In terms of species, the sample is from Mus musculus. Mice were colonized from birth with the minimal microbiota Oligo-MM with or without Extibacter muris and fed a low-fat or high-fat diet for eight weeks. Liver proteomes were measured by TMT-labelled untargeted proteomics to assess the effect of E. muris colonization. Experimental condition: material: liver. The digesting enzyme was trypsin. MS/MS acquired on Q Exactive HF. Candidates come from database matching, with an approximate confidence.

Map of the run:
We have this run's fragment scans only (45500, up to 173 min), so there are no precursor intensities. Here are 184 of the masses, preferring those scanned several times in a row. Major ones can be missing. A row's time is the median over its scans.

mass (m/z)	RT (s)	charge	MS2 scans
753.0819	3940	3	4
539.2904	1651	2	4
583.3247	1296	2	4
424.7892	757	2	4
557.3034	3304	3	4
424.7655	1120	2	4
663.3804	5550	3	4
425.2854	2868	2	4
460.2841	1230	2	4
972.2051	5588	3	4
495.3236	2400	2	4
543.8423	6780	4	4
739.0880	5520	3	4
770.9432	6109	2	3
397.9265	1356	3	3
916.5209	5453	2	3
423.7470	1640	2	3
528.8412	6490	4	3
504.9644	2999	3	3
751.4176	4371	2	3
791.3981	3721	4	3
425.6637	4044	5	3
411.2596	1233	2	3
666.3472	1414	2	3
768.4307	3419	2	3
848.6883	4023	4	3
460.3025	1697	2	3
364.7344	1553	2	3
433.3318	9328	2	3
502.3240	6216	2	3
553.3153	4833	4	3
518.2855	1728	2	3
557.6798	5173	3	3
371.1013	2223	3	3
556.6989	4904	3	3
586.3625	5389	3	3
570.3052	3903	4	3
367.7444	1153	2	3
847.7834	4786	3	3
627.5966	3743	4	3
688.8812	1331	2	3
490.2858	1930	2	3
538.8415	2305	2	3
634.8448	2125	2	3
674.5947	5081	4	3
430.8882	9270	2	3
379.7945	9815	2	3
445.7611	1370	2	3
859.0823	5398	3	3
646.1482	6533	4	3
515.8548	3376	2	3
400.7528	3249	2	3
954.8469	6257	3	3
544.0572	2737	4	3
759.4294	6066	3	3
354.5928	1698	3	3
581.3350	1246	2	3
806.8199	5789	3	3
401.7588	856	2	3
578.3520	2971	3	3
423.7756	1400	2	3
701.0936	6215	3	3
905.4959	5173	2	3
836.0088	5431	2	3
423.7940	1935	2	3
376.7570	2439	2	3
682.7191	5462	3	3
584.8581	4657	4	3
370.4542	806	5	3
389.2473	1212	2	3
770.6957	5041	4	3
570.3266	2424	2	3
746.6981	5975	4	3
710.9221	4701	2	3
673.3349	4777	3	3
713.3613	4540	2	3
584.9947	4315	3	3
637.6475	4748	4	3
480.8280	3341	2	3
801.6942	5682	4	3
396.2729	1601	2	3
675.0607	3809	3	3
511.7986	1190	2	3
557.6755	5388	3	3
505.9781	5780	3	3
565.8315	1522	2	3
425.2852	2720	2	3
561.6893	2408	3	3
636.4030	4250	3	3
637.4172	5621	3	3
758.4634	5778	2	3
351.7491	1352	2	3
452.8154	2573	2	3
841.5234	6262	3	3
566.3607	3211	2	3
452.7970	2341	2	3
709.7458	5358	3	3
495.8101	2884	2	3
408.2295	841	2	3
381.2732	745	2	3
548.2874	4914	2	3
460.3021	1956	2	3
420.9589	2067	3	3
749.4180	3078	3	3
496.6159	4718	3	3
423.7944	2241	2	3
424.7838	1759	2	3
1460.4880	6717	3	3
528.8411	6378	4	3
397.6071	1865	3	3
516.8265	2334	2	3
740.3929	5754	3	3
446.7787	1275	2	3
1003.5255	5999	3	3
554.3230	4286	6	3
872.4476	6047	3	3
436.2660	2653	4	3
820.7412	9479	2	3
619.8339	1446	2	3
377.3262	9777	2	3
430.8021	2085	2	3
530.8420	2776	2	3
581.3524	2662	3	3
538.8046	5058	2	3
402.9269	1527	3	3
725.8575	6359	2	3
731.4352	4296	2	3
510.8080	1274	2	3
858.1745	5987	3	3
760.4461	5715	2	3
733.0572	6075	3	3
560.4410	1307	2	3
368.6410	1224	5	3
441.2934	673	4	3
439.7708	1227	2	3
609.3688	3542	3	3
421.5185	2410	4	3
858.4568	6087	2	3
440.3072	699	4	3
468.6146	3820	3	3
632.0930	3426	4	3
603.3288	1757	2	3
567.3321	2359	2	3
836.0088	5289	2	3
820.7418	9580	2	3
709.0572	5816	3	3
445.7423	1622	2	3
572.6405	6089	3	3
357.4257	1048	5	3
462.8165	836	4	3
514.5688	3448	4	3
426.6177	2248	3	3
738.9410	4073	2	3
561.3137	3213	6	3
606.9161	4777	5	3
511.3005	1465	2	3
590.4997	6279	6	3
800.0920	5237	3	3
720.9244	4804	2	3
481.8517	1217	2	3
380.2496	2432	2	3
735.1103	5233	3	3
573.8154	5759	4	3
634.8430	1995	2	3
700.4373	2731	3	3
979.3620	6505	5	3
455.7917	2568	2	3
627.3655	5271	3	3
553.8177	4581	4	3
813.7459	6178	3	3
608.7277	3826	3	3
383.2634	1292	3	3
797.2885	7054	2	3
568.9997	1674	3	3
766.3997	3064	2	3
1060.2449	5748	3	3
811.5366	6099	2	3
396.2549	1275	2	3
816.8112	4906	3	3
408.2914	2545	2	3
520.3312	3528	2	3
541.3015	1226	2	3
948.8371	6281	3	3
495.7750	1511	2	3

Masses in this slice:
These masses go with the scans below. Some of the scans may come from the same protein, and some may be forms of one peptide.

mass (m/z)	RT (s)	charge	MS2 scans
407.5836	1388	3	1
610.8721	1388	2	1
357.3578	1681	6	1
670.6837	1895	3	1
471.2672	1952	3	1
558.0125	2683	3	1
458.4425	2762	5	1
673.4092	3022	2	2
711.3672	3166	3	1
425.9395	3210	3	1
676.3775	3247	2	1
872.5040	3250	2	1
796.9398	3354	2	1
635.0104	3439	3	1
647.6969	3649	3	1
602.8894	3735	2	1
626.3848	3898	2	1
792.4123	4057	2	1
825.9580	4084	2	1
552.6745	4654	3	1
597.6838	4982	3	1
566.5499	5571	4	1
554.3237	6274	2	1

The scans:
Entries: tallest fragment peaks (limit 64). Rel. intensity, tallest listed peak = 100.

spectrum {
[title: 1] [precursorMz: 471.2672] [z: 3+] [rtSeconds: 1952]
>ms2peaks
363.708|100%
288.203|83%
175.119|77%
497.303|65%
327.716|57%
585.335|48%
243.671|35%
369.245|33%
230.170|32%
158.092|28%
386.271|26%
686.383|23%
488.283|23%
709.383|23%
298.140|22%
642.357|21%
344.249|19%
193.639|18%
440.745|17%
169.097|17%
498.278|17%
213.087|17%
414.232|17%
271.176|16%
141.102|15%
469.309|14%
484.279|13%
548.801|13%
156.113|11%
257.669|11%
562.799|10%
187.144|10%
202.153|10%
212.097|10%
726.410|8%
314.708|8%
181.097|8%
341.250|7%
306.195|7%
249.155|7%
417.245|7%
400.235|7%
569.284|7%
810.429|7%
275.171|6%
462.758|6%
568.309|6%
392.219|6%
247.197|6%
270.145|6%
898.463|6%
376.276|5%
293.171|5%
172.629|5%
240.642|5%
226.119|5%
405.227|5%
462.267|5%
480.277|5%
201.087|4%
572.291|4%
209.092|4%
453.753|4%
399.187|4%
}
Fragment assignments:
- 175.119: y_1 +R
- 288.203: y_2 +L
- 417.245: y_3 +E
- 488.283: y_4 +A
- 585.335: y_5 +P
- 293.171: y_5^2
- 686.383: y_6 +T
- 898.463: y_8 +PD
- 386.271: b_1 +[+229.1629]-R
- 193.639: b_1^2
- 257.669: b_2^2 +Q
- 306.195: b_3^2 +P
- 726.410: b_4 +D
- 363.708: b_4^2
- 414.232: b_5^2 +T
- 462.758: b_6^2 +P
- 498.278: b_7^2 +A
- 562.799: b_8^2 +E
- 158.092: y_1-17
- 271.176: y_2-17
- 568.309: y_5-17
- 497.303: b_2-17
- 249.155: b_2-17^2
- 709.383: b_4-17
- 810.429: b_5-17
- 405.227: b_5-18^2
- 453.753: b_6-18^2
- 141.102: PA-28 internal
- 169.097: PA internal
- 201.087: AE internal
- 213.087: PD internal
- 226.119: QP internal
- 270.145: TPA internal
- 298.140: PAE internal
- 399.187: TPAE internal
- 230.170: intact tag
Top hit: [+229.1629]-RQPDTPAELR, 99%
From: Maleylacetoacetate isomerase (Gstz1, Q9WVL0)

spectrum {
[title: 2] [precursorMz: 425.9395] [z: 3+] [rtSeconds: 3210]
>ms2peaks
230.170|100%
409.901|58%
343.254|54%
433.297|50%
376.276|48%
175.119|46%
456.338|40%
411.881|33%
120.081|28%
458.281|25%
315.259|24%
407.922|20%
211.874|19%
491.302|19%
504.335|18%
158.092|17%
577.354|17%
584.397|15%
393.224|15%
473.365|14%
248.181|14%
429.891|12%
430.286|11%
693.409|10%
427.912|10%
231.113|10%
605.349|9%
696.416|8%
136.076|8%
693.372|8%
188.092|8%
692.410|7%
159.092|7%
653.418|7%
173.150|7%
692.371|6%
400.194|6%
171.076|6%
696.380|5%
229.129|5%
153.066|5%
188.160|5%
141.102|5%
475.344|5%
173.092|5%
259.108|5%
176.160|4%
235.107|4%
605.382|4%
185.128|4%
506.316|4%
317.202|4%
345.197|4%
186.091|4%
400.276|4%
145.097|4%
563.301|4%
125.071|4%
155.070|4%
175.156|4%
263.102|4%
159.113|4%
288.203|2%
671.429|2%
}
Fragment assignments:
- 376.276: y_1 +K[+229.1629]
- 433.297: y_2 +G
- 504.335: y_3 +A
- 605.382: y_4 +T
- 692.410: y_5 +S
- 343.254: b_1 +[+229.1629]-I
- 456.338: b_2 +L
- 584.397: b_3 +Q
- 671.429: b_4 +S
- 458.281: y_7-18^2
- 653.418: b_4-18
- 315.259: a_1
- 230.170: intact tag
Top hit: [+229.1629]-ILQSTAGK[+229.1629], 99%
From: Maleylacetoacetate isomerase (Gstz1, Q9WVL0)

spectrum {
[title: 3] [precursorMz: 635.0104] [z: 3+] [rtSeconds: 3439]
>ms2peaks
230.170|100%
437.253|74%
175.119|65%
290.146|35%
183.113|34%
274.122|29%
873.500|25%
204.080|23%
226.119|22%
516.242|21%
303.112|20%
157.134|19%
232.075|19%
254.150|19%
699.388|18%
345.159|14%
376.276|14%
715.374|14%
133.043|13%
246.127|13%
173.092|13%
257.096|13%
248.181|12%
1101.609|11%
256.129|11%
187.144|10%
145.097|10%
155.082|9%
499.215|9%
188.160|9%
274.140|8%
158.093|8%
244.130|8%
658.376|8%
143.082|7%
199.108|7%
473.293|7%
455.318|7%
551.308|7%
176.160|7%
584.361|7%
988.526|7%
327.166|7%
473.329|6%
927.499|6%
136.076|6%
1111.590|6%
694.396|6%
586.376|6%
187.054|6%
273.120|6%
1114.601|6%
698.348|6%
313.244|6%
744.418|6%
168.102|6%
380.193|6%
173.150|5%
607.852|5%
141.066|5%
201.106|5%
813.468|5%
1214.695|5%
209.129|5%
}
Fragment assignments:
- 175.119: y_1 +R
- 290.146: y_2 +D
- 516.242: y_4 +PE
- 873.500: y_5 +K[+229.1629]
- 437.253: y_5^2
- 988.526: y_6 +D
- 1101.609: y_7 +L
- 551.308: y_7^2
- 1214.695: y_8 +I
- 607.852: y_8^2
- 658.376: y_9^2 +T
- 744.418: y_11^2 +TA
- 274.122: b_2 +LC[+57.0215]
- 345.159: b_3 +A
- 694.396: b_11^2
- 158.093: y_1-17
- 273.120: y_2-17
- 499.215: y_4-17
- 246.127: a_2
- 226.119: AAT-18 internal
- 244.130: AAT internal
- 256.129: TAT-18 internal
- 274.140: TAT internal
- 303.112: C[+57.0215]AA internal
- 584.361: K[+229.1629]PE internal
- 586.376: LDK[+229.1629] internal
- 699.388: DK[+229.1629]PE internal
- 133.043: imm(C(cam))
- 230.170: intact tag
Top hit: LC[+57.0215]AATATILDK[+229.1629]PEDR, 99%
From: D-dopachrome decarboxylase (Ddt, O35215)

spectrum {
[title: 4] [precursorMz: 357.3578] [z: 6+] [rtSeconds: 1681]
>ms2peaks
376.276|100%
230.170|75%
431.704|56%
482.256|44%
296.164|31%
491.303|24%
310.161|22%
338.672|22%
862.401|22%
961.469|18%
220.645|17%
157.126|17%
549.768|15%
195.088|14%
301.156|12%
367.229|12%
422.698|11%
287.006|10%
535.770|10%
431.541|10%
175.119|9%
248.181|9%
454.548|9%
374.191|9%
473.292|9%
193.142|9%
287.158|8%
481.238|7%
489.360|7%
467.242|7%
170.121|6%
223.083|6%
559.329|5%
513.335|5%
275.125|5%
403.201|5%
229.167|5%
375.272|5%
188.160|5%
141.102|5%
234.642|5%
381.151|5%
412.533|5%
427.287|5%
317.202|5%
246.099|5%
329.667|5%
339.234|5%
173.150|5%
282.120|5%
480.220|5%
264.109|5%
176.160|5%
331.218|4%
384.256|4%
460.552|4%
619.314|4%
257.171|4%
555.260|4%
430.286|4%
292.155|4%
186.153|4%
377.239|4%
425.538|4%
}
Fragment assignments:
- 376.276: y_1 +K[+229.1629]
- 491.303: y_2 +D
- 367.229: b_1 +[+229.1629]-H
- 482.256: b_2 +D
- 619.314: b_3 +H
- 310.161: b_3^2
- 338.672: b_4^2 +G
- 374.191: b_5^2 +A
- 862.401: b_6 +D
- 431.704: b_6^2
- 961.469: b_7 +V
- 481.238: b_7^2
- 549.768: b_8^2 +H
- 412.533: b_9^3 +H
- 431.541: b_10^3 +G
- 460.552: b_11^3 +S
- 473.292: y_2-18
- 301.156: b_3-18^2
- 329.667: b_4-18^2
- 422.698: b_6-18^2
- 339.234: a_1
- 195.088: HG internal
- 264.109: HGS-18 internal
- 275.125: HH internal
- 282.120: HGS internal
- 381.151: DHGA internal
- 230.170: intact tag
Top hit: [+229.1629]-HDHGADVHHGSVGLDK[+229.1629], 99%
From: Multiple coagulation factor deficiency protein 2 homolog (Mcfd2, Q8K5B2)

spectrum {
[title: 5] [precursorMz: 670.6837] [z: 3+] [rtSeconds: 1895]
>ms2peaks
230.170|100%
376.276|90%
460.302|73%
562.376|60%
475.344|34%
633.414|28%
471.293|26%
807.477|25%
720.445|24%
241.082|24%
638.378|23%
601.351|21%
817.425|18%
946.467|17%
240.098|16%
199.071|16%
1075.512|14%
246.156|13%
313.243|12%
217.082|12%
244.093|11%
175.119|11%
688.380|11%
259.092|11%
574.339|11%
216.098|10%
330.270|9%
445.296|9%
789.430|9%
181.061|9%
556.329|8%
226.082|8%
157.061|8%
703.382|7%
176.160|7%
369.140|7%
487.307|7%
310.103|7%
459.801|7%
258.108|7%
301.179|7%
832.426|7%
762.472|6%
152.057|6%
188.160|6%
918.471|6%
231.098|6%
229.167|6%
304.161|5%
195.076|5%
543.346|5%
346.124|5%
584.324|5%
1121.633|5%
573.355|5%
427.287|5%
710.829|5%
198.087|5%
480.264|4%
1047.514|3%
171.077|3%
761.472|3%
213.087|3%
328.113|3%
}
Fragment assignments:
- 376.276: y_1 +K[+229.1629]
- 475.344: y_2 +V
- 562.376: y_3 +S
- 633.414: y_4 +A
- 720.445: y_5 +S
- 807.477: y_6 +S
- 244.093: b_2 +NE
- 601.351: b_3 +K[+229.1629]
- 301.179: b_3^2
- 688.380: b_4 +S
- 817.425: b_5 +E
- 946.467: b_6 +E
- 1075.512: b_7 +E
- 226.082: b_2-18
- 584.324: b_3-17
- 216.098: a_2
- 573.355: a_3
- 789.430: a_5
- 918.471: a_6
- 1047.514: a_7
- 199.071: SE-18 internal
- 217.082: SE internal
- 231.098: EE-28 internal
- 240.098: EQ-18 internal
- 241.082: EE-18 internal
- 258.108: EQ internal
- 259.092: EE internal
- 328.113: SEE-18 internal
- 346.124: SEE internal
- 427.287: K[+229.1629]S-18 internal
- 445.296: K[+229.1629]S internal
- 487.307: EK[+229.1629] internal
- 556.329: EK[+229.1629]S-18 internal
- 574.339: EK[+229.1629]S internal
- 703.382: EK[+229.1629]SE internal
- 230.170: intact tag
Top hit: NEK[+229.1629]SEEEQSSASVK[+229.1629], 99%
From: Heterogeneous nuclear ribonucleoproteins C1/C2 (Hnrnpc, Q9Z204)

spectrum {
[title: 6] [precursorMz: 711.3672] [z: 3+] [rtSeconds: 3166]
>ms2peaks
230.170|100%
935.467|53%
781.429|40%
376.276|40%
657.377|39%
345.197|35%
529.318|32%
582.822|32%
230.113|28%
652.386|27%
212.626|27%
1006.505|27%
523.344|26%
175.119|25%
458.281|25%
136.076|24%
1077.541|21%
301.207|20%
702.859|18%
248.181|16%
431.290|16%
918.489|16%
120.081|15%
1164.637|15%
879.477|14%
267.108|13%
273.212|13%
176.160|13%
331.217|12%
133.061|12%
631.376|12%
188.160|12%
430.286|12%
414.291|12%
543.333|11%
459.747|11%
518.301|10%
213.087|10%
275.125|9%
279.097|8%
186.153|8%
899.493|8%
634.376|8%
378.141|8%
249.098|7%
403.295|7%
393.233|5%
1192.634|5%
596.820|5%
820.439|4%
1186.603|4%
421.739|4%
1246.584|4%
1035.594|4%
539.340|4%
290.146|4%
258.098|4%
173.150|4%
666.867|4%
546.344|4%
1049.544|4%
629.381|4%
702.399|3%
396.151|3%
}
Fragment assignments:
- 376.276: y_1 +K[+229.1629]
- 523.344: y_2 +F
- 652.386: y_3 +E
- 781.429: y_4 +E
- 918.489: y_5 +H
- 459.747: y_5^2
- 345.197: b_1 +[+229.1629]-D
- 458.281: b_2 +L
- 529.318: b_3 +A
- 657.377: b_4 +Q
- 820.439: b_5 +Y
- 935.467: b_6 +D
- 1006.505: b_7 +A
- 1077.541: b_8 +A
- 634.376: y_3-18
- 430.286: a_2
- 629.381: a_4
- 1049.544: a_8
- 249.098: HE-18 internal
- 267.108: HE internal
- 275.125: HH internal
- 279.097: YD internal
- 378.141: HEE-18 internal
- 396.151: HEE internal
- 120.081: imm(F)
- 136.076: imm(Y)
- 230.170: intact tag
Top hit: [+229.1629]-DLAQYDAAHHEEFK[+229.1629], 99%
From: Nucleobindin-1 (Nucb1, Q02819)

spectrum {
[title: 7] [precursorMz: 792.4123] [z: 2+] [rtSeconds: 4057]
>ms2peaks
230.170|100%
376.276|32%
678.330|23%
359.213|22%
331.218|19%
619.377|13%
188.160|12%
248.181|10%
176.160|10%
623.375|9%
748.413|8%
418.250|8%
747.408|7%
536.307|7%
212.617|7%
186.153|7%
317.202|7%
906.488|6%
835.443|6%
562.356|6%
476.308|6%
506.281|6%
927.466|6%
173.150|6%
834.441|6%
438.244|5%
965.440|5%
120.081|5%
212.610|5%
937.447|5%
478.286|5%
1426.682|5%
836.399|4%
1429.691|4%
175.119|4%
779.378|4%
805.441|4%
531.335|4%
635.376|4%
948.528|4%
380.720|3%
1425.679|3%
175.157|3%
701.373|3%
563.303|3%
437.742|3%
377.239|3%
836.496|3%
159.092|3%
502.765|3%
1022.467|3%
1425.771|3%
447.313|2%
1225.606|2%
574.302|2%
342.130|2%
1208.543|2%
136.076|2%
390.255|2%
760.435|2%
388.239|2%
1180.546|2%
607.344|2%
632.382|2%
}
Fragment assignments:
- 376.276: y_1 +K[+229.1629]
- 562.356: y_2 +W
- 619.377: y_3 +G
- 748.413: y_4 +E
- 805.441: y_5 +G
- 906.488: y_6 +T
- 1225.606: y_9 +FGD
- 359.213: b_1 +[+229.1629]-E
- 506.281: b_2 +F
- 563.303: b_3 +G
- 678.330: b_4 +D
- 779.378: b_5 +T
- 836.399: b_6 +G
- 965.440: b_7 +E
- 1022.467: b_8 +G
- 1208.543: b_9 +W
- 331.218: a_1
- 478.286: a_2
- 937.447: a_7
- 1180.546: a_9
- 120.081: imm(F)
- 159.092: imm(W)
- 230.170: intact tag
Top hit: [+229.1629]-EFGDTGEGWK[+229.1629], 99%
From: Nucleobindin-1 (Nucb1, Q02819)
Another precursor seems to contribute: [+229.1629]-STLTDSLVC[+57.0215]K[+229.1629] (2+, m/z 791.45): b_2 418.250, b_3 531.335, y_2 536.307, b_4 632.382, y_3 635.376, b_5 747.408, b_6 834.441

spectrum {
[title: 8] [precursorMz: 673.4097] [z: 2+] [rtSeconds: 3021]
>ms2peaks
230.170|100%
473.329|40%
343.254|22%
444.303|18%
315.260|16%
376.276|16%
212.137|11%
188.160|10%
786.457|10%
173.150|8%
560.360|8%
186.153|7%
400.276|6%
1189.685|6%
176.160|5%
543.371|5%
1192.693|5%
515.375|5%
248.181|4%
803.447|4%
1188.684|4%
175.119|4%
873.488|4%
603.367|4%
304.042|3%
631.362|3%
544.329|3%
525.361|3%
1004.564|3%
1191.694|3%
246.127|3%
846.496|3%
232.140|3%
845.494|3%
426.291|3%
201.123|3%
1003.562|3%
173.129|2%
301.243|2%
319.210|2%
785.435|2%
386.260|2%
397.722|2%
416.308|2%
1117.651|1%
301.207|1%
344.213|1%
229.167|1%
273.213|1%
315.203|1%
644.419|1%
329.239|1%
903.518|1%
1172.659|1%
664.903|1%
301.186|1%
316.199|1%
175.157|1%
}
Fragment assignments:
- 376.276: y_1 +K[+229.1629]
- 473.329: y_2 +P
- 560.360: y_3 +S
- 803.447: y_5 +EN
- 1003.562: y_7 +TV
- 343.254: b_1 +[+229.1629]-L
- 444.303: b_2 +T
- 543.371: b_3 +V
- 786.457: b_5 +EN
- 873.488: b_6 +S
- 785.435: y_5-18
- 426.291: b_2-18
- 525.361: b_3-18
- 315.260: a_1
- 416.308: a_2
- 515.375: a_3
- 845.494: a_6
- 173.129: TV-28 internal
- 201.123: TV internal
- 230.170: intact tag
- 846.496: a_6 isotope
- 1004.564: y_7 isotope
Top hit: [+229.1629]-LTVENSPK[+229.1629], 99%
From: Density-regulated protein (Denr, Q9CQJ6)

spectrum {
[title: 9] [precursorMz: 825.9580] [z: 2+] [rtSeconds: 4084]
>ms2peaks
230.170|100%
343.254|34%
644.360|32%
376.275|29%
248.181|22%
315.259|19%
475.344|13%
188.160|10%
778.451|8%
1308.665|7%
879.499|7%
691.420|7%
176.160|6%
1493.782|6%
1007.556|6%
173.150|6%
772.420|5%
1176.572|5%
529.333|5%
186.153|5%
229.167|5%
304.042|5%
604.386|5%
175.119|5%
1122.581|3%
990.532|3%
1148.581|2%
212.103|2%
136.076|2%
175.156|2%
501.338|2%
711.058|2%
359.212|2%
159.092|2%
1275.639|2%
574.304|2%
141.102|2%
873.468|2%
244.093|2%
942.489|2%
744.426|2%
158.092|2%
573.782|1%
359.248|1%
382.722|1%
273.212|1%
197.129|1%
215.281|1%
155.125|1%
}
Fragment assignments:
- 376.275: y_1 +K[+229.1629]
- 475.344: y_2 +V
- 604.386: y_3 +E
- 691.420: y_4 +S
- 778.451: y_5 +S
- 879.499: y_6 +T
- 1007.556: y_7 +Q
- 1122.581: y_8 +D
- 1308.665: y_9 +W
- 343.254: b_1 +[+229.1629]-L
- 529.333: b_2 +W
- 644.360: b_3 +D
- 772.420: b_4 +Q
- 873.468: b_5 +T
- 1176.572: b_8 +SSE
- 1275.639: b_9 +V
- 359.248: y_1-17
- 990.532: y_7-17
- 942.489: b_6-18
- 315.259: a_1
- 501.338: a_2
- 744.426: a_4
- 1148.581: a_8
- 244.093: DQ internal
- 159.092: imm(W)
- 230.170: intact tag
Top hit: [+229.1629]-LWDQTSSEVK[+229.1629], 99%
From: Retinol dehydrogenase 7 (Rdh7, O88451)

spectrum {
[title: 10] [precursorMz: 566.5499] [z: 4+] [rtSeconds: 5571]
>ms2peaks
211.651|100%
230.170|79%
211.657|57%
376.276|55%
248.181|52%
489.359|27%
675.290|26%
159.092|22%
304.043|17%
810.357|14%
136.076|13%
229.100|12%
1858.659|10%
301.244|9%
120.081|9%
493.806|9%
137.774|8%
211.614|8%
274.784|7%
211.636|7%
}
Fragment assignments: none
Top hit: unidentified

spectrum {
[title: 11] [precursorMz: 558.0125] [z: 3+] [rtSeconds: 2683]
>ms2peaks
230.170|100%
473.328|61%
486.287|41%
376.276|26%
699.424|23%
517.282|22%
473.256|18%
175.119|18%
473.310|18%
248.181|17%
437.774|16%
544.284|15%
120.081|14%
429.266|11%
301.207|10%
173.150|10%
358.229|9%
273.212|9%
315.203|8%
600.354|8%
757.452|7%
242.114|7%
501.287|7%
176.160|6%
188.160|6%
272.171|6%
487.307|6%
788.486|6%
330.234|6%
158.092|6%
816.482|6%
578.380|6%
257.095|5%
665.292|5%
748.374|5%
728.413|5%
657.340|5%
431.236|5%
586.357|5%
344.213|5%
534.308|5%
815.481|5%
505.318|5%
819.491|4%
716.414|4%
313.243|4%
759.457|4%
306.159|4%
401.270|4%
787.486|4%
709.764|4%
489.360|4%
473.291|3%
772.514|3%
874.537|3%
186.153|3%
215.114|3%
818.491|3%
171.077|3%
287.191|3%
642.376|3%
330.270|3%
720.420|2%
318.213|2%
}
Fragment assignments:
- 376.276: y_1 +K[+229.1629]
- 473.328: y_2 +P
- 699.424: y_4 +PE
- 578.380: y_6^2 +K[+229.1629]V
- 301.207: b_1 +[+229.1629]-A
- 517.282: b_3 +TD
- 874.537: b_4 +K[+229.1629]
- 437.774: b_4^2
- 487.307: b_5^2 +V
- 600.354: b_7^2 +PE
- 273.212: a_1
- 230.170: intact tag
Top hit: [+229.1629]-ATDK[+229.1629]VPEPK[+229.1629], 99%
From: Protein PRRC2C (Prrc2c, Q3TLH4)

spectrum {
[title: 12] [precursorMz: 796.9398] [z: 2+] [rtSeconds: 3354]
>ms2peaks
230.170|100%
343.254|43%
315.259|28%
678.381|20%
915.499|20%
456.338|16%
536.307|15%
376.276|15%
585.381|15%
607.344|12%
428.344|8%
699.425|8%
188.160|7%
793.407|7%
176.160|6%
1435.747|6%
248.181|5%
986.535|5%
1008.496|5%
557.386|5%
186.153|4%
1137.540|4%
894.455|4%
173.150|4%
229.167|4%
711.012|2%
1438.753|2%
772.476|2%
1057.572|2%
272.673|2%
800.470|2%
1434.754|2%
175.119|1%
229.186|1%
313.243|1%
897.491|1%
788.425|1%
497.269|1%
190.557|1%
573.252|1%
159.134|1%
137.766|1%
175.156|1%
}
Fragment assignments:
- 376.276: y_1 +K[+229.1629]
- 536.307: y_2 +C[+57.0215]
- 607.344: y_3 +A
- 678.381: y_4 +A
- 793.407: y_5 +D
- 894.455: y_6 +T
- 1008.496: y_7 +N
- 1137.540: y_8 +E
- 343.254: b_1 +[+229.1629]-L
- 456.338: b_2 +I
- 585.381: b_3 +E
- 699.425: b_4 +N
- 800.470: b_5 +T
- 915.499: b_6 +D
- 986.535: b_7 +A
- 1057.572: b_8 +A
- 897.491: b_6-18
- 315.259: a_1
- 428.344: a_2
- 557.386: a_3
- 772.476: a_5
- 788.425: precursor-17^2
- 230.170: intact tag
Top hit: [+229.1629]-LIENTDAAC[+57.0215]K[+229.1629], 99%
From: Glutathione S-transferase kappa 1 (Gstk1, Q9DCM2)

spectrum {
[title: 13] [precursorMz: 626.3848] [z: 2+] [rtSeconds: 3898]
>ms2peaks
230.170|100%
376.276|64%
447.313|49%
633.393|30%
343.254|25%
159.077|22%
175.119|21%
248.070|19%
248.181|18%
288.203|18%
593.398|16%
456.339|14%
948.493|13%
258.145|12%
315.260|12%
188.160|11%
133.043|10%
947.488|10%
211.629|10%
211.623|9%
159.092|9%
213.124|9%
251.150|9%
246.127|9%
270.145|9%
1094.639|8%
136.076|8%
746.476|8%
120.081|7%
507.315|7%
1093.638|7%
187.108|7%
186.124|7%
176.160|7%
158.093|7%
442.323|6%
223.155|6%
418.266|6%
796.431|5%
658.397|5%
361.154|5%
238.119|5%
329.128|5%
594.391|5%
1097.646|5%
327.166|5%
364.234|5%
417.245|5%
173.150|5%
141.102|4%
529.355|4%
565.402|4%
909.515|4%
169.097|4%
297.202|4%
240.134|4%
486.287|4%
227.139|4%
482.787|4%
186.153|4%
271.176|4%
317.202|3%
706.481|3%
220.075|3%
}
Fragment assignments:
- 175.119: y_1 +R
- 288.203: y_2 +L
- 417.245: y_3 +E
- 796.431: y_6 +HIE
- 909.515: y_7 +L
- 343.254: b_1 +[+229.1629]-L
- 456.339: b_2 +L
- 593.398: b_3 +H
- 706.481: b_4 +I
- 418.266: b_5^2 +E
- 482.787: b_6^2 +E
- 158.093: y_1-17
- 271.176: y_2-17
- 315.260: a_1
- 565.402: a_3
- 364.234: LHI internal
- 230.170: intact tag
Top hit: [+229.1629]-LLHIEELR, 99%
From: RNA transcription, translation and transport factor protein (RTRAF, Q9CQE8)

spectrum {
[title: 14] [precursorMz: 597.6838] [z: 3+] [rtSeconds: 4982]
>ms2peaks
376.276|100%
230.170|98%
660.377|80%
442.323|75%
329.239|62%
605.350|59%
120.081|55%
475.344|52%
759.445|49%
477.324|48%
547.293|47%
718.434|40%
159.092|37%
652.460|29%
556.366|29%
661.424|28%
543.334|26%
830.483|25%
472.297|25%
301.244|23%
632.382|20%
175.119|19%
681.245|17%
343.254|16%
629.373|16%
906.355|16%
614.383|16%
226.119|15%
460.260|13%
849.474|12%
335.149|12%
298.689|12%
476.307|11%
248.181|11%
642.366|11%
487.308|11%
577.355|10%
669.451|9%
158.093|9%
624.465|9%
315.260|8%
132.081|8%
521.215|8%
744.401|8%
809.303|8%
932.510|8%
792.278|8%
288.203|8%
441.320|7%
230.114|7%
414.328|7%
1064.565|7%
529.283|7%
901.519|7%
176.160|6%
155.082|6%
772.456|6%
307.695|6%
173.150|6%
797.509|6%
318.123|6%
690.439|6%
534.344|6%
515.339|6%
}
Fragment assignments:
- 376.276: y_1 +K[+229.1629]
- 475.344: y_2 +V
- 661.424: y_3 +W
- 460.260: b_2 +[+229.1629]-TE
- 547.293: b_3 +S
- 660.377: b_4 +I
- 759.445: b_5 +V
- 830.483: b_6 +A
- 901.519: b_7 +A
- 772.456: y_4-17
- 529.283: b_3-18
- 642.366: b_4-18
- 632.382: a_4
- 159.092: imm(W)
- 230.170: intact tag
Top hit: [+229.1629]-TESIVAATQWVK[+229.1629], 99%
From: Retinol dehydrogenase 7 (Rdh7, O88451) (or a close relative)
Another precursor seems to contribute: [+229.1629]-VIPLFSPQC[+57.0215]GEC[+57.0215]R (3+, m/z 597.97): y_1 175.119, y_2 335.149, b_2 442.323, y_4 521.215, b_4 652.460, y_5 681.245, y_6 809.303, y_7 906.355

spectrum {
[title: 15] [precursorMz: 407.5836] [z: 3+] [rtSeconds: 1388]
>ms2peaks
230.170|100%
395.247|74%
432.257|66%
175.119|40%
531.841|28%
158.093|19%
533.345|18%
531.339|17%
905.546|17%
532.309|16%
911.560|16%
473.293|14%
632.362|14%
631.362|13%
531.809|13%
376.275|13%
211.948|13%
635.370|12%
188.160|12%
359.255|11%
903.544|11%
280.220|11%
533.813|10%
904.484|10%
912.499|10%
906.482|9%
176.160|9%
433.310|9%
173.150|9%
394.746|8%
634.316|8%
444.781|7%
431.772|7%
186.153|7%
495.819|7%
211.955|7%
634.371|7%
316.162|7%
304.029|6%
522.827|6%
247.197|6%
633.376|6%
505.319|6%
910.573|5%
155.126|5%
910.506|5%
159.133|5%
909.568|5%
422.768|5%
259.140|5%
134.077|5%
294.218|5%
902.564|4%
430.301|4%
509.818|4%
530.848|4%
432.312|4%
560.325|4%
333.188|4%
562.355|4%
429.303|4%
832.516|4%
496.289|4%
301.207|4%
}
Fragment assignments:
- 175.119: y_1 +R
- 333.188: y_3 +GT
- 432.257: y_4 +V
- 634.316: y_6 +SD
- 294.218: b_1^2 +[+229.1629]-K[+229.1629]
- 395.247: b_3^2 +SD
- 444.781: b_4^2 +V
- 473.293: b_5^2 +G
- 158.093: y_1-17
- 259.140: y_2-17
- 316.162: y_3-17
- 230.170: intact tag
Top hit: [+229.1629]-K[+229.1629]SDVGTR, 99%
From: Peroxisomal coenzyme A diphosphatase NUDT7 (Nudt7, Q99P30)

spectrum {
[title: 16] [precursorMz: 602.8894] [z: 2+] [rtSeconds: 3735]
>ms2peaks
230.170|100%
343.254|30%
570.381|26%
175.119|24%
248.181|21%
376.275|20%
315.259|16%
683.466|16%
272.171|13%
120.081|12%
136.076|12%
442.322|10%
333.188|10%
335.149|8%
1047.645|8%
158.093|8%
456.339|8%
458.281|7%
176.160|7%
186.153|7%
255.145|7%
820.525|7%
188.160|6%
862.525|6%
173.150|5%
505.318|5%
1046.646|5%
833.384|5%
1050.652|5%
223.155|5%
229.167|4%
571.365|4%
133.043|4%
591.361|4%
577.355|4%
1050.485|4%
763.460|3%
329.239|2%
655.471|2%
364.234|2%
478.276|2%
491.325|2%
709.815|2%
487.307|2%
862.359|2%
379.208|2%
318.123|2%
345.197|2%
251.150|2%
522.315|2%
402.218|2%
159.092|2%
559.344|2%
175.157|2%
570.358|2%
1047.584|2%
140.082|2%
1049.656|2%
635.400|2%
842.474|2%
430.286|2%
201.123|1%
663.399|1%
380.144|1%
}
Fragment assignments:
- 175.119: y_1 +R
- 272.171: y_2 +P
- 522.315: y_4 +HI
- 635.400: y_5 +I
- 763.460: y_6 +Q
- 862.525: y_7 +V
- 343.254: b_1 +[+229.1629]-L
- 442.322: b_2 +V
- 570.381: b_3 +Q
- 683.466: b_4 +I
- 820.525: b_5 +H
- 158.093: y_1-17
- 255.145: y_2-17
- 315.259: a_1
- 655.471: a_4
- 364.234: IHI internal
- 379.208: QIH internal
- 478.276: VQIH internal
- 230.170: intact tag
Top hit: [+229.1629]-LVQIHIPR, 99%
From: Alpha-1-antitrypsin 1-2 (Serpina1b, P22599)

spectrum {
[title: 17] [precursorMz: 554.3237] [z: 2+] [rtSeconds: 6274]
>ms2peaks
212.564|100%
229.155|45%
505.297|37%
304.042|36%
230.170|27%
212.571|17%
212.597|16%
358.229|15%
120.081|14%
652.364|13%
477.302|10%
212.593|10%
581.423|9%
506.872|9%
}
Fragment assignments:
- 229.155: y_2 +PL
- 358.229: b_1 +[+229.1629]-Q
- 505.297: b_2 +F
- 652.364: b_3 +F
- 477.302: a_2
- 120.081: imm(F)
- 230.170: intact tag
Top hit: [+229.1629]-QFFQVPL, 95%
From: Glutathione S-transferase kappa 1 (Gstk1, Q9DCM2)

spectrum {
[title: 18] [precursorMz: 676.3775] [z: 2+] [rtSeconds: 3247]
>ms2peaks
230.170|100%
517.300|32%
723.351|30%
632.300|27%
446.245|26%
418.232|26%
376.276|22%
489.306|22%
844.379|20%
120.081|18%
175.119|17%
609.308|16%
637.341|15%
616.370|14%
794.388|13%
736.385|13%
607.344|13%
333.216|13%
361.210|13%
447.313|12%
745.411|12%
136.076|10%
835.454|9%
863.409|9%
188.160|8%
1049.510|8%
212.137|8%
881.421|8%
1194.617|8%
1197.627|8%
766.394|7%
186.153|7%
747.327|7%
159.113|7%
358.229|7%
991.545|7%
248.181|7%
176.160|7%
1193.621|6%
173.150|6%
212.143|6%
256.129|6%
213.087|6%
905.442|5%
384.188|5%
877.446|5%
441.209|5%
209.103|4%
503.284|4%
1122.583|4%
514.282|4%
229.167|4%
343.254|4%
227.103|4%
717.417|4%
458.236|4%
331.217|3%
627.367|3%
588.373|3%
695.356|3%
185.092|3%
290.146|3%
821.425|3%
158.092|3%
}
Fragment assignments:
- 376.276: y_1 +K[+229.1629]
- 447.313: y_2 +A
- 607.344: y_3 +C[+57.0215]
- 736.385: y_4 +E
- 835.454: y_5 +V
- 991.545: y_7 +GV
- 361.210: b_1 +[+229.1629]-M
- 418.232: b_2 +G
- 517.300: b_3 +V
- 616.370: b_4 +V
- 745.411: b_5 +E
- 905.442: b_6 +C[+57.0215]
- 333.216: a_1
- 489.306: a_3
- 588.373: a_4
- 717.417: a_5
- 877.446: a_6
- 230.170: intact tag
Top hit: [+229.1629]-MGVVEC[+57.0215]AK[+229.1629], 99%
From: Proliferation-associated protein 2G4 (Pa2g4, P50580)

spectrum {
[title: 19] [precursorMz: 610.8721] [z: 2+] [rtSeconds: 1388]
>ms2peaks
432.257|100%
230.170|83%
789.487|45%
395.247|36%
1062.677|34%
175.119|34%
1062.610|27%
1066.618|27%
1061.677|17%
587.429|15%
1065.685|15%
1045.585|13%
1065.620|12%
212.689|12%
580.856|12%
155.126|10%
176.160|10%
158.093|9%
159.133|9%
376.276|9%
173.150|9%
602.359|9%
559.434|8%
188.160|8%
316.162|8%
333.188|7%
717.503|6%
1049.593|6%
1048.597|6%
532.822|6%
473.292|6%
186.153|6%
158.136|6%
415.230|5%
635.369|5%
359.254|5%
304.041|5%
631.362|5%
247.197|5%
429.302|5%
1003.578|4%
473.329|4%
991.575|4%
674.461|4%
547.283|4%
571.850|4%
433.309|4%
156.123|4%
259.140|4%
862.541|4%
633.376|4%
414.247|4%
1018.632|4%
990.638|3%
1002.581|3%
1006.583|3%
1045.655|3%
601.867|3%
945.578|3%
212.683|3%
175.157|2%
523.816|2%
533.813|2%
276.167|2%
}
Same neutral mass as scan 15, at another charge and at about the same time. Recurring here: scan 15's b_5^2, y_1, y_3 and y_4.
Fragment assignments:
- 175.119: y_1 +R
- 276.167: y_2 +T
- 333.188: y_3 +G
- 432.257: y_4 +V
- 547.283: y_5 +D
- 587.429: b_1 +[+229.1629]-K[+229.1629]
- 674.461: b_2 +S
- 789.487: b_3 +D
- 945.578: b_5 +VG
- 473.292: b_5^2
- 523.816: b_6^2 +T
- 158.093: y_1-17
- 259.140: y_2-17
- 316.162: y_3-17
- 414.247: y_4-18
- 415.230: y_4-17
- 559.434: a_1
- 601.867: precursor-18^2
- 602.359: precursor-17^2
- 230.170: intact tag
Top hit: [+229.1629]-K[+229.1629]SDVGTR, 99%
From: Peroxisomal coenzyme A diphosphatase NUDT7 (Nudt7, Q99P30)

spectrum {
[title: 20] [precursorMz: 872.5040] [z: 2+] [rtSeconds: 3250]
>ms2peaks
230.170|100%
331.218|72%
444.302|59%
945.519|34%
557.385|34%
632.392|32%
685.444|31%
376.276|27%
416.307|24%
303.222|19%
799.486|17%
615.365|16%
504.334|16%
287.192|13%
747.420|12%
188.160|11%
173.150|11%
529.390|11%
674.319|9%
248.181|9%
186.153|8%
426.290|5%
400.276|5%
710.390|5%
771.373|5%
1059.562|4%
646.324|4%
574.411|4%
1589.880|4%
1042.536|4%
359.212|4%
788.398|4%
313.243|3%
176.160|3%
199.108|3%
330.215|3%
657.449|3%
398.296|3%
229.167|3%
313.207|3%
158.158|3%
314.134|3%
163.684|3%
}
Fragment assignments:
- 376.276: y_1 +K[+229.1629]
- 504.334: y_2 +Q
- 632.392: y_3 +Q
- 747.420: y_4 +D
- 945.519: y_6 +PT
- 1059.562: y_7 +N
- 331.218: b_1 +[+229.1629]-T
- 444.302: b_2 +I
- 557.385: b_3 +I
- 685.444: b_4 +Q
- 799.486: b_5 +N
- 615.365: y_3-17
- 1042.536: y_7-17
- 426.290: b_2-18
- 303.222: a_1
- 416.307: a_2
- 529.390: a_3
- 657.449: a_4
- 199.108: PT internal
- 314.134: PTD internal
- 230.170: intact tag
Top hit: [+229.1629]-TIIQNPTDQQK[+229.1629], 99%
From: Proliferation-associated protein 2G4 (Pa2g4, P50580)

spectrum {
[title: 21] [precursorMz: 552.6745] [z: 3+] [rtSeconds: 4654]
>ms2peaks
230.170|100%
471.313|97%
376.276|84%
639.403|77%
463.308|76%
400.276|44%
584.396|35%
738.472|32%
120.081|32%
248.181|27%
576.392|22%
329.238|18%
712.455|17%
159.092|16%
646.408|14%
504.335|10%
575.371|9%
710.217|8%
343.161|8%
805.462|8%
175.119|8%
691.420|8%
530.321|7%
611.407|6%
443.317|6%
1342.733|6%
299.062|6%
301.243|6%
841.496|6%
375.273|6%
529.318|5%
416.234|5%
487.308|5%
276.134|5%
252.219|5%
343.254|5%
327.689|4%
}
Fragment assignments:
- 376.276: y_1 +K[+229.1629]
- 463.308: y_2 +S
- 576.392: y_3 +I
- 691.420: y_4 +D
- 805.462: y_5 +N
- 329.238: b_1 +[+229.1629]-V
- 400.276: b_2 +A
- 471.313: b_3 +A
- 639.403: b_5 +PA
- 738.472: b_6 +V
- 301.243: a_1
- 443.317: a_3
- 611.407: a_5
- 343.161: LND internal
- 230.170: intact tag
Top hit: [+229.1629]-VAAPAVLNDISK[+229.1629], 99%
From: Protein PRRC2C (Prrc2c, Q3TLH4)

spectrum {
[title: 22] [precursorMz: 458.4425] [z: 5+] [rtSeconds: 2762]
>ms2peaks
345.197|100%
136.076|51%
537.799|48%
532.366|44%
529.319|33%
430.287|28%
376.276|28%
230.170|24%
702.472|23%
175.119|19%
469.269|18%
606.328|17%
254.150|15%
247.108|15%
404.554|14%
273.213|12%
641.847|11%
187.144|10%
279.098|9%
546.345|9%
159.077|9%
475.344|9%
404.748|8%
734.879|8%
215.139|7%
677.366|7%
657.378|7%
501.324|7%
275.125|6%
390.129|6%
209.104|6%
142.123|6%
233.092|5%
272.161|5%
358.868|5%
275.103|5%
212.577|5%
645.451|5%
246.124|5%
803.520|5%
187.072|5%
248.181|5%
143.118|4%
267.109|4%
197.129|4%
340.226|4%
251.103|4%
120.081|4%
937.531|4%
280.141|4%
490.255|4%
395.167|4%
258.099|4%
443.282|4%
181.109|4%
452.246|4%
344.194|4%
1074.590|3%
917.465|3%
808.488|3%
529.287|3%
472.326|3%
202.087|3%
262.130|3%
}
Compared with scan 6, this peptide measures about 156.10 Da heavier. Shared peaks include scan 6's b_1, b_3 and b_4. Moved by the same mass, divided by the ion's charge: scan 6's y_3 to 808.488 (y_4 here), y_4 to 937.531 (y_5 here), y_5 to 1074.590 (y_6 here), y_5^2 to 537.799 (y_6^2 here).
Fragment assignments:
- 175.119: y_1 +R
- 340.226: y_3^2 +FK[+229.1629]
- 808.488: y_4 +E
- 404.748: y_4^2
- 937.531: y_5 +E
- 469.269: y_5^2
- 1074.590: y_6 +H
- 537.799: y_6^2
- 358.868: y_6^3
- 606.328: y_7^2 +H
- 404.554: y_7^3
- 641.847: y_8^2 +A
- 677.366: y_9^2 +A
- 734.879: y_10^2 +D
- 490.255: y_10^3
- 345.197: b_1 +[+229.1629]-D
- 529.319: b_3 +LA
- 657.378: b_4 +Q
- 529.287: y_6-17^2
- 917.465: b_6-18
- 430.287: a_2
- 501.324: a_3
- 159.077: DA-28 internal
- 181.109: AH-28 internal
- 187.072: DA internal
- 209.104: AH internal
- 251.103: YD-28 internal
- 267.109: HE internal
- 275.125: HH internal
- 279.098: YD internal
- 280.141: AAH internal
- 395.167: DAAH internal
- 120.081: imm(F)
- 136.076: imm(Y)
- 230.170: intact tag
Top hit: [+229.1629]-DLAQYDAAHHEEFK[+229.1629]R, 99%
From: Nucleobindin-1 (Nucb1, Q02819)

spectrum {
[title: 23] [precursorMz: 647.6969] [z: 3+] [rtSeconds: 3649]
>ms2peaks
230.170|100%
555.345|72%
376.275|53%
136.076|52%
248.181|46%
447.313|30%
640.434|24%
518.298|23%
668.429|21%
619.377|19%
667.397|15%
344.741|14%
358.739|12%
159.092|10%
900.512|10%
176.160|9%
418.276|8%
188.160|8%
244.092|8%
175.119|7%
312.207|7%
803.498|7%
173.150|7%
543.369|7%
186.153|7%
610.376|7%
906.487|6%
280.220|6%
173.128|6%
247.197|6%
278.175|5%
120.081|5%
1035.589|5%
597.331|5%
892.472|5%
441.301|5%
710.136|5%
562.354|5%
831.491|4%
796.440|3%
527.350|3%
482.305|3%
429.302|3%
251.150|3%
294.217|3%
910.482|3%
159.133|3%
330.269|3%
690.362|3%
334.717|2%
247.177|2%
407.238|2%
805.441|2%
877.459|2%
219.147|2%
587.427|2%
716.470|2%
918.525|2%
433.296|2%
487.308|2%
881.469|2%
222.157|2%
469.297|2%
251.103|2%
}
Against scan 7, this peptide measures about 357.26 Da heavier. Recurring here: that scan's y_1, y_2, y_3, y_5 and y_6. Shifted by that mass: scan 7's b_1 to 716.470 (b_2 here), b_4 to 1035.589 (b_5 here).
Fragment assignments:
- 376.275: y_1 +K[+229.1629]
- 562.354: y_2 +W
- 619.377: y_3 +G
- 805.441: y_5 +GE
- 906.487: y_6 +T
- 587.427: b_1 +[+229.1629]-K[+229.1629]
- 294.217: b_1^2
- 716.470: b_2 +E
- 358.739: b_2^2
- 1035.589: b_5 +FGD
- 518.298: b_5^2
- 597.331: b_7^2 +TG
- 690.362: b_9^2 +EG
- 244.092: GEG internal
- 120.081: imm(F)
- 159.092: imm(W)
- 230.170: intact tag
Top hit: [+229.1629]-K[+229.1629]EFGDTGEGWK[+229.1629], 99%
From: Nucleobindin-1 (Nucb1, Q02819)

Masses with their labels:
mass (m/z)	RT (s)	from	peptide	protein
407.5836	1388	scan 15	[+229.1629]-K[+229.1629]SDVGTR	Nudt7
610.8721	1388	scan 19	[+229.1629]-K[+229.1629]SDVGTR	Nudt7
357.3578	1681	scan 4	[+229.1629]-HDHGADVHHGSVGLDK[+229.1629]	Mcfd2
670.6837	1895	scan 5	NEK[+229.1629]SEEEQSSASVK[+229.1629]	Hnrnpc
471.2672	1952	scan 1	[+229.1629]-RQPDTPAELR	Gstz1
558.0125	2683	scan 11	[+229.1629]-ATDK[+229.1629]VPEPK[+229.1629]	Prrc2c
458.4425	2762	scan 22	[+229.1629]-DLAQYDAAHHEEFK[+229.1629]R	Nucb1
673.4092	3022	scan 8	[+229.1629]-LTVENSPK[+229.1629]	Denr
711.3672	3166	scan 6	[+229.1629]-DLAQYDAAHHEEFK[+229.1629]	Nucb1
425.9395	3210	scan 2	[+229.1629]-ILQSTAGK[+229.1629]	Gstz1
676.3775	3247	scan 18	[+229.1629]-MGVVEC[+57.0215]AK[+229.1629]	Pa2g4
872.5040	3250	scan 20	[+229.1629]-TIIQNPTDQQK[+229.1629]	Pa2g4
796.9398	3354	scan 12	[+229.1629]-LIENTDAAC[+57.0215]K[+229.1629]	Gstk1
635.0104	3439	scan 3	LC[+57.0215]AATATILDK[+229.1629]PEDR	Ddt
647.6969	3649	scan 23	[+229.1629]-K[+229.1629]EFGDTGEGWK[+229.1629]	Nucb1
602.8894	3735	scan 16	[+229.1629]-LVQIHIPR	Serpina1b
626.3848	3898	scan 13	[+229.1629]-LLHIEELR	RTRAF
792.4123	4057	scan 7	[+229.1629]-EFGDTGEGWK[+229.1629]	Nucb1
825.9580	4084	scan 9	[+229.1629]-LWDQTSSEVK[+229.1629]	Rdh7
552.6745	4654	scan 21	[+229.1629]-VAAPAVLNDISK[+229.1629]	Prrc2c
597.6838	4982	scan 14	[+229.1629]-TESIVAATQWVK[+229.1629]	Rdh7 (or a close relative)
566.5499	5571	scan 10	not assigned	-
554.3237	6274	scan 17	[+229.1629]-QFFQVPL	Gstk1

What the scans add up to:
- Scans 1 and 2: 2 peptides of Maleylacetoacetate isomerase (Gstz1, Q9WVL0). These scans cover residues 145-152 and 206-215 of its 216 residues.
- Scans 6, 7, 22 and 23: 4 peptides of Nucleobindin-1 (Nucb1, Q02819). These scans cover residues 163-177 and 323-333 of its 459 residues.
- Scans 9 and 14: 2 peptides of Retinol dehydrogenase 7 (Rdh7, O88451). These scans cover residues 87-98 and 225-234 of its 316 residues. 1 of the peptides could also come from a close relative.
- Scans 11 and 21: 2 peptides of Protein PRRC2C (Prrc2c, Q3TLH4). These scans cover residues 1948-1959 and 2028-2036 of its 2846 residues.
- Scans 12 and 17: 2 peptides of Glutathione S-transferase kappa 1 (Gstk1, Q9DCM2). These scans cover residues 75-81 and 168-177 of its 226 residues.
- Scans 18 and 20: 2 peptides of Proliferation-associated protein 2G4 (Pa2g4, P50580). These scans cover residues 200-210 and 291-298 of its 394 residues.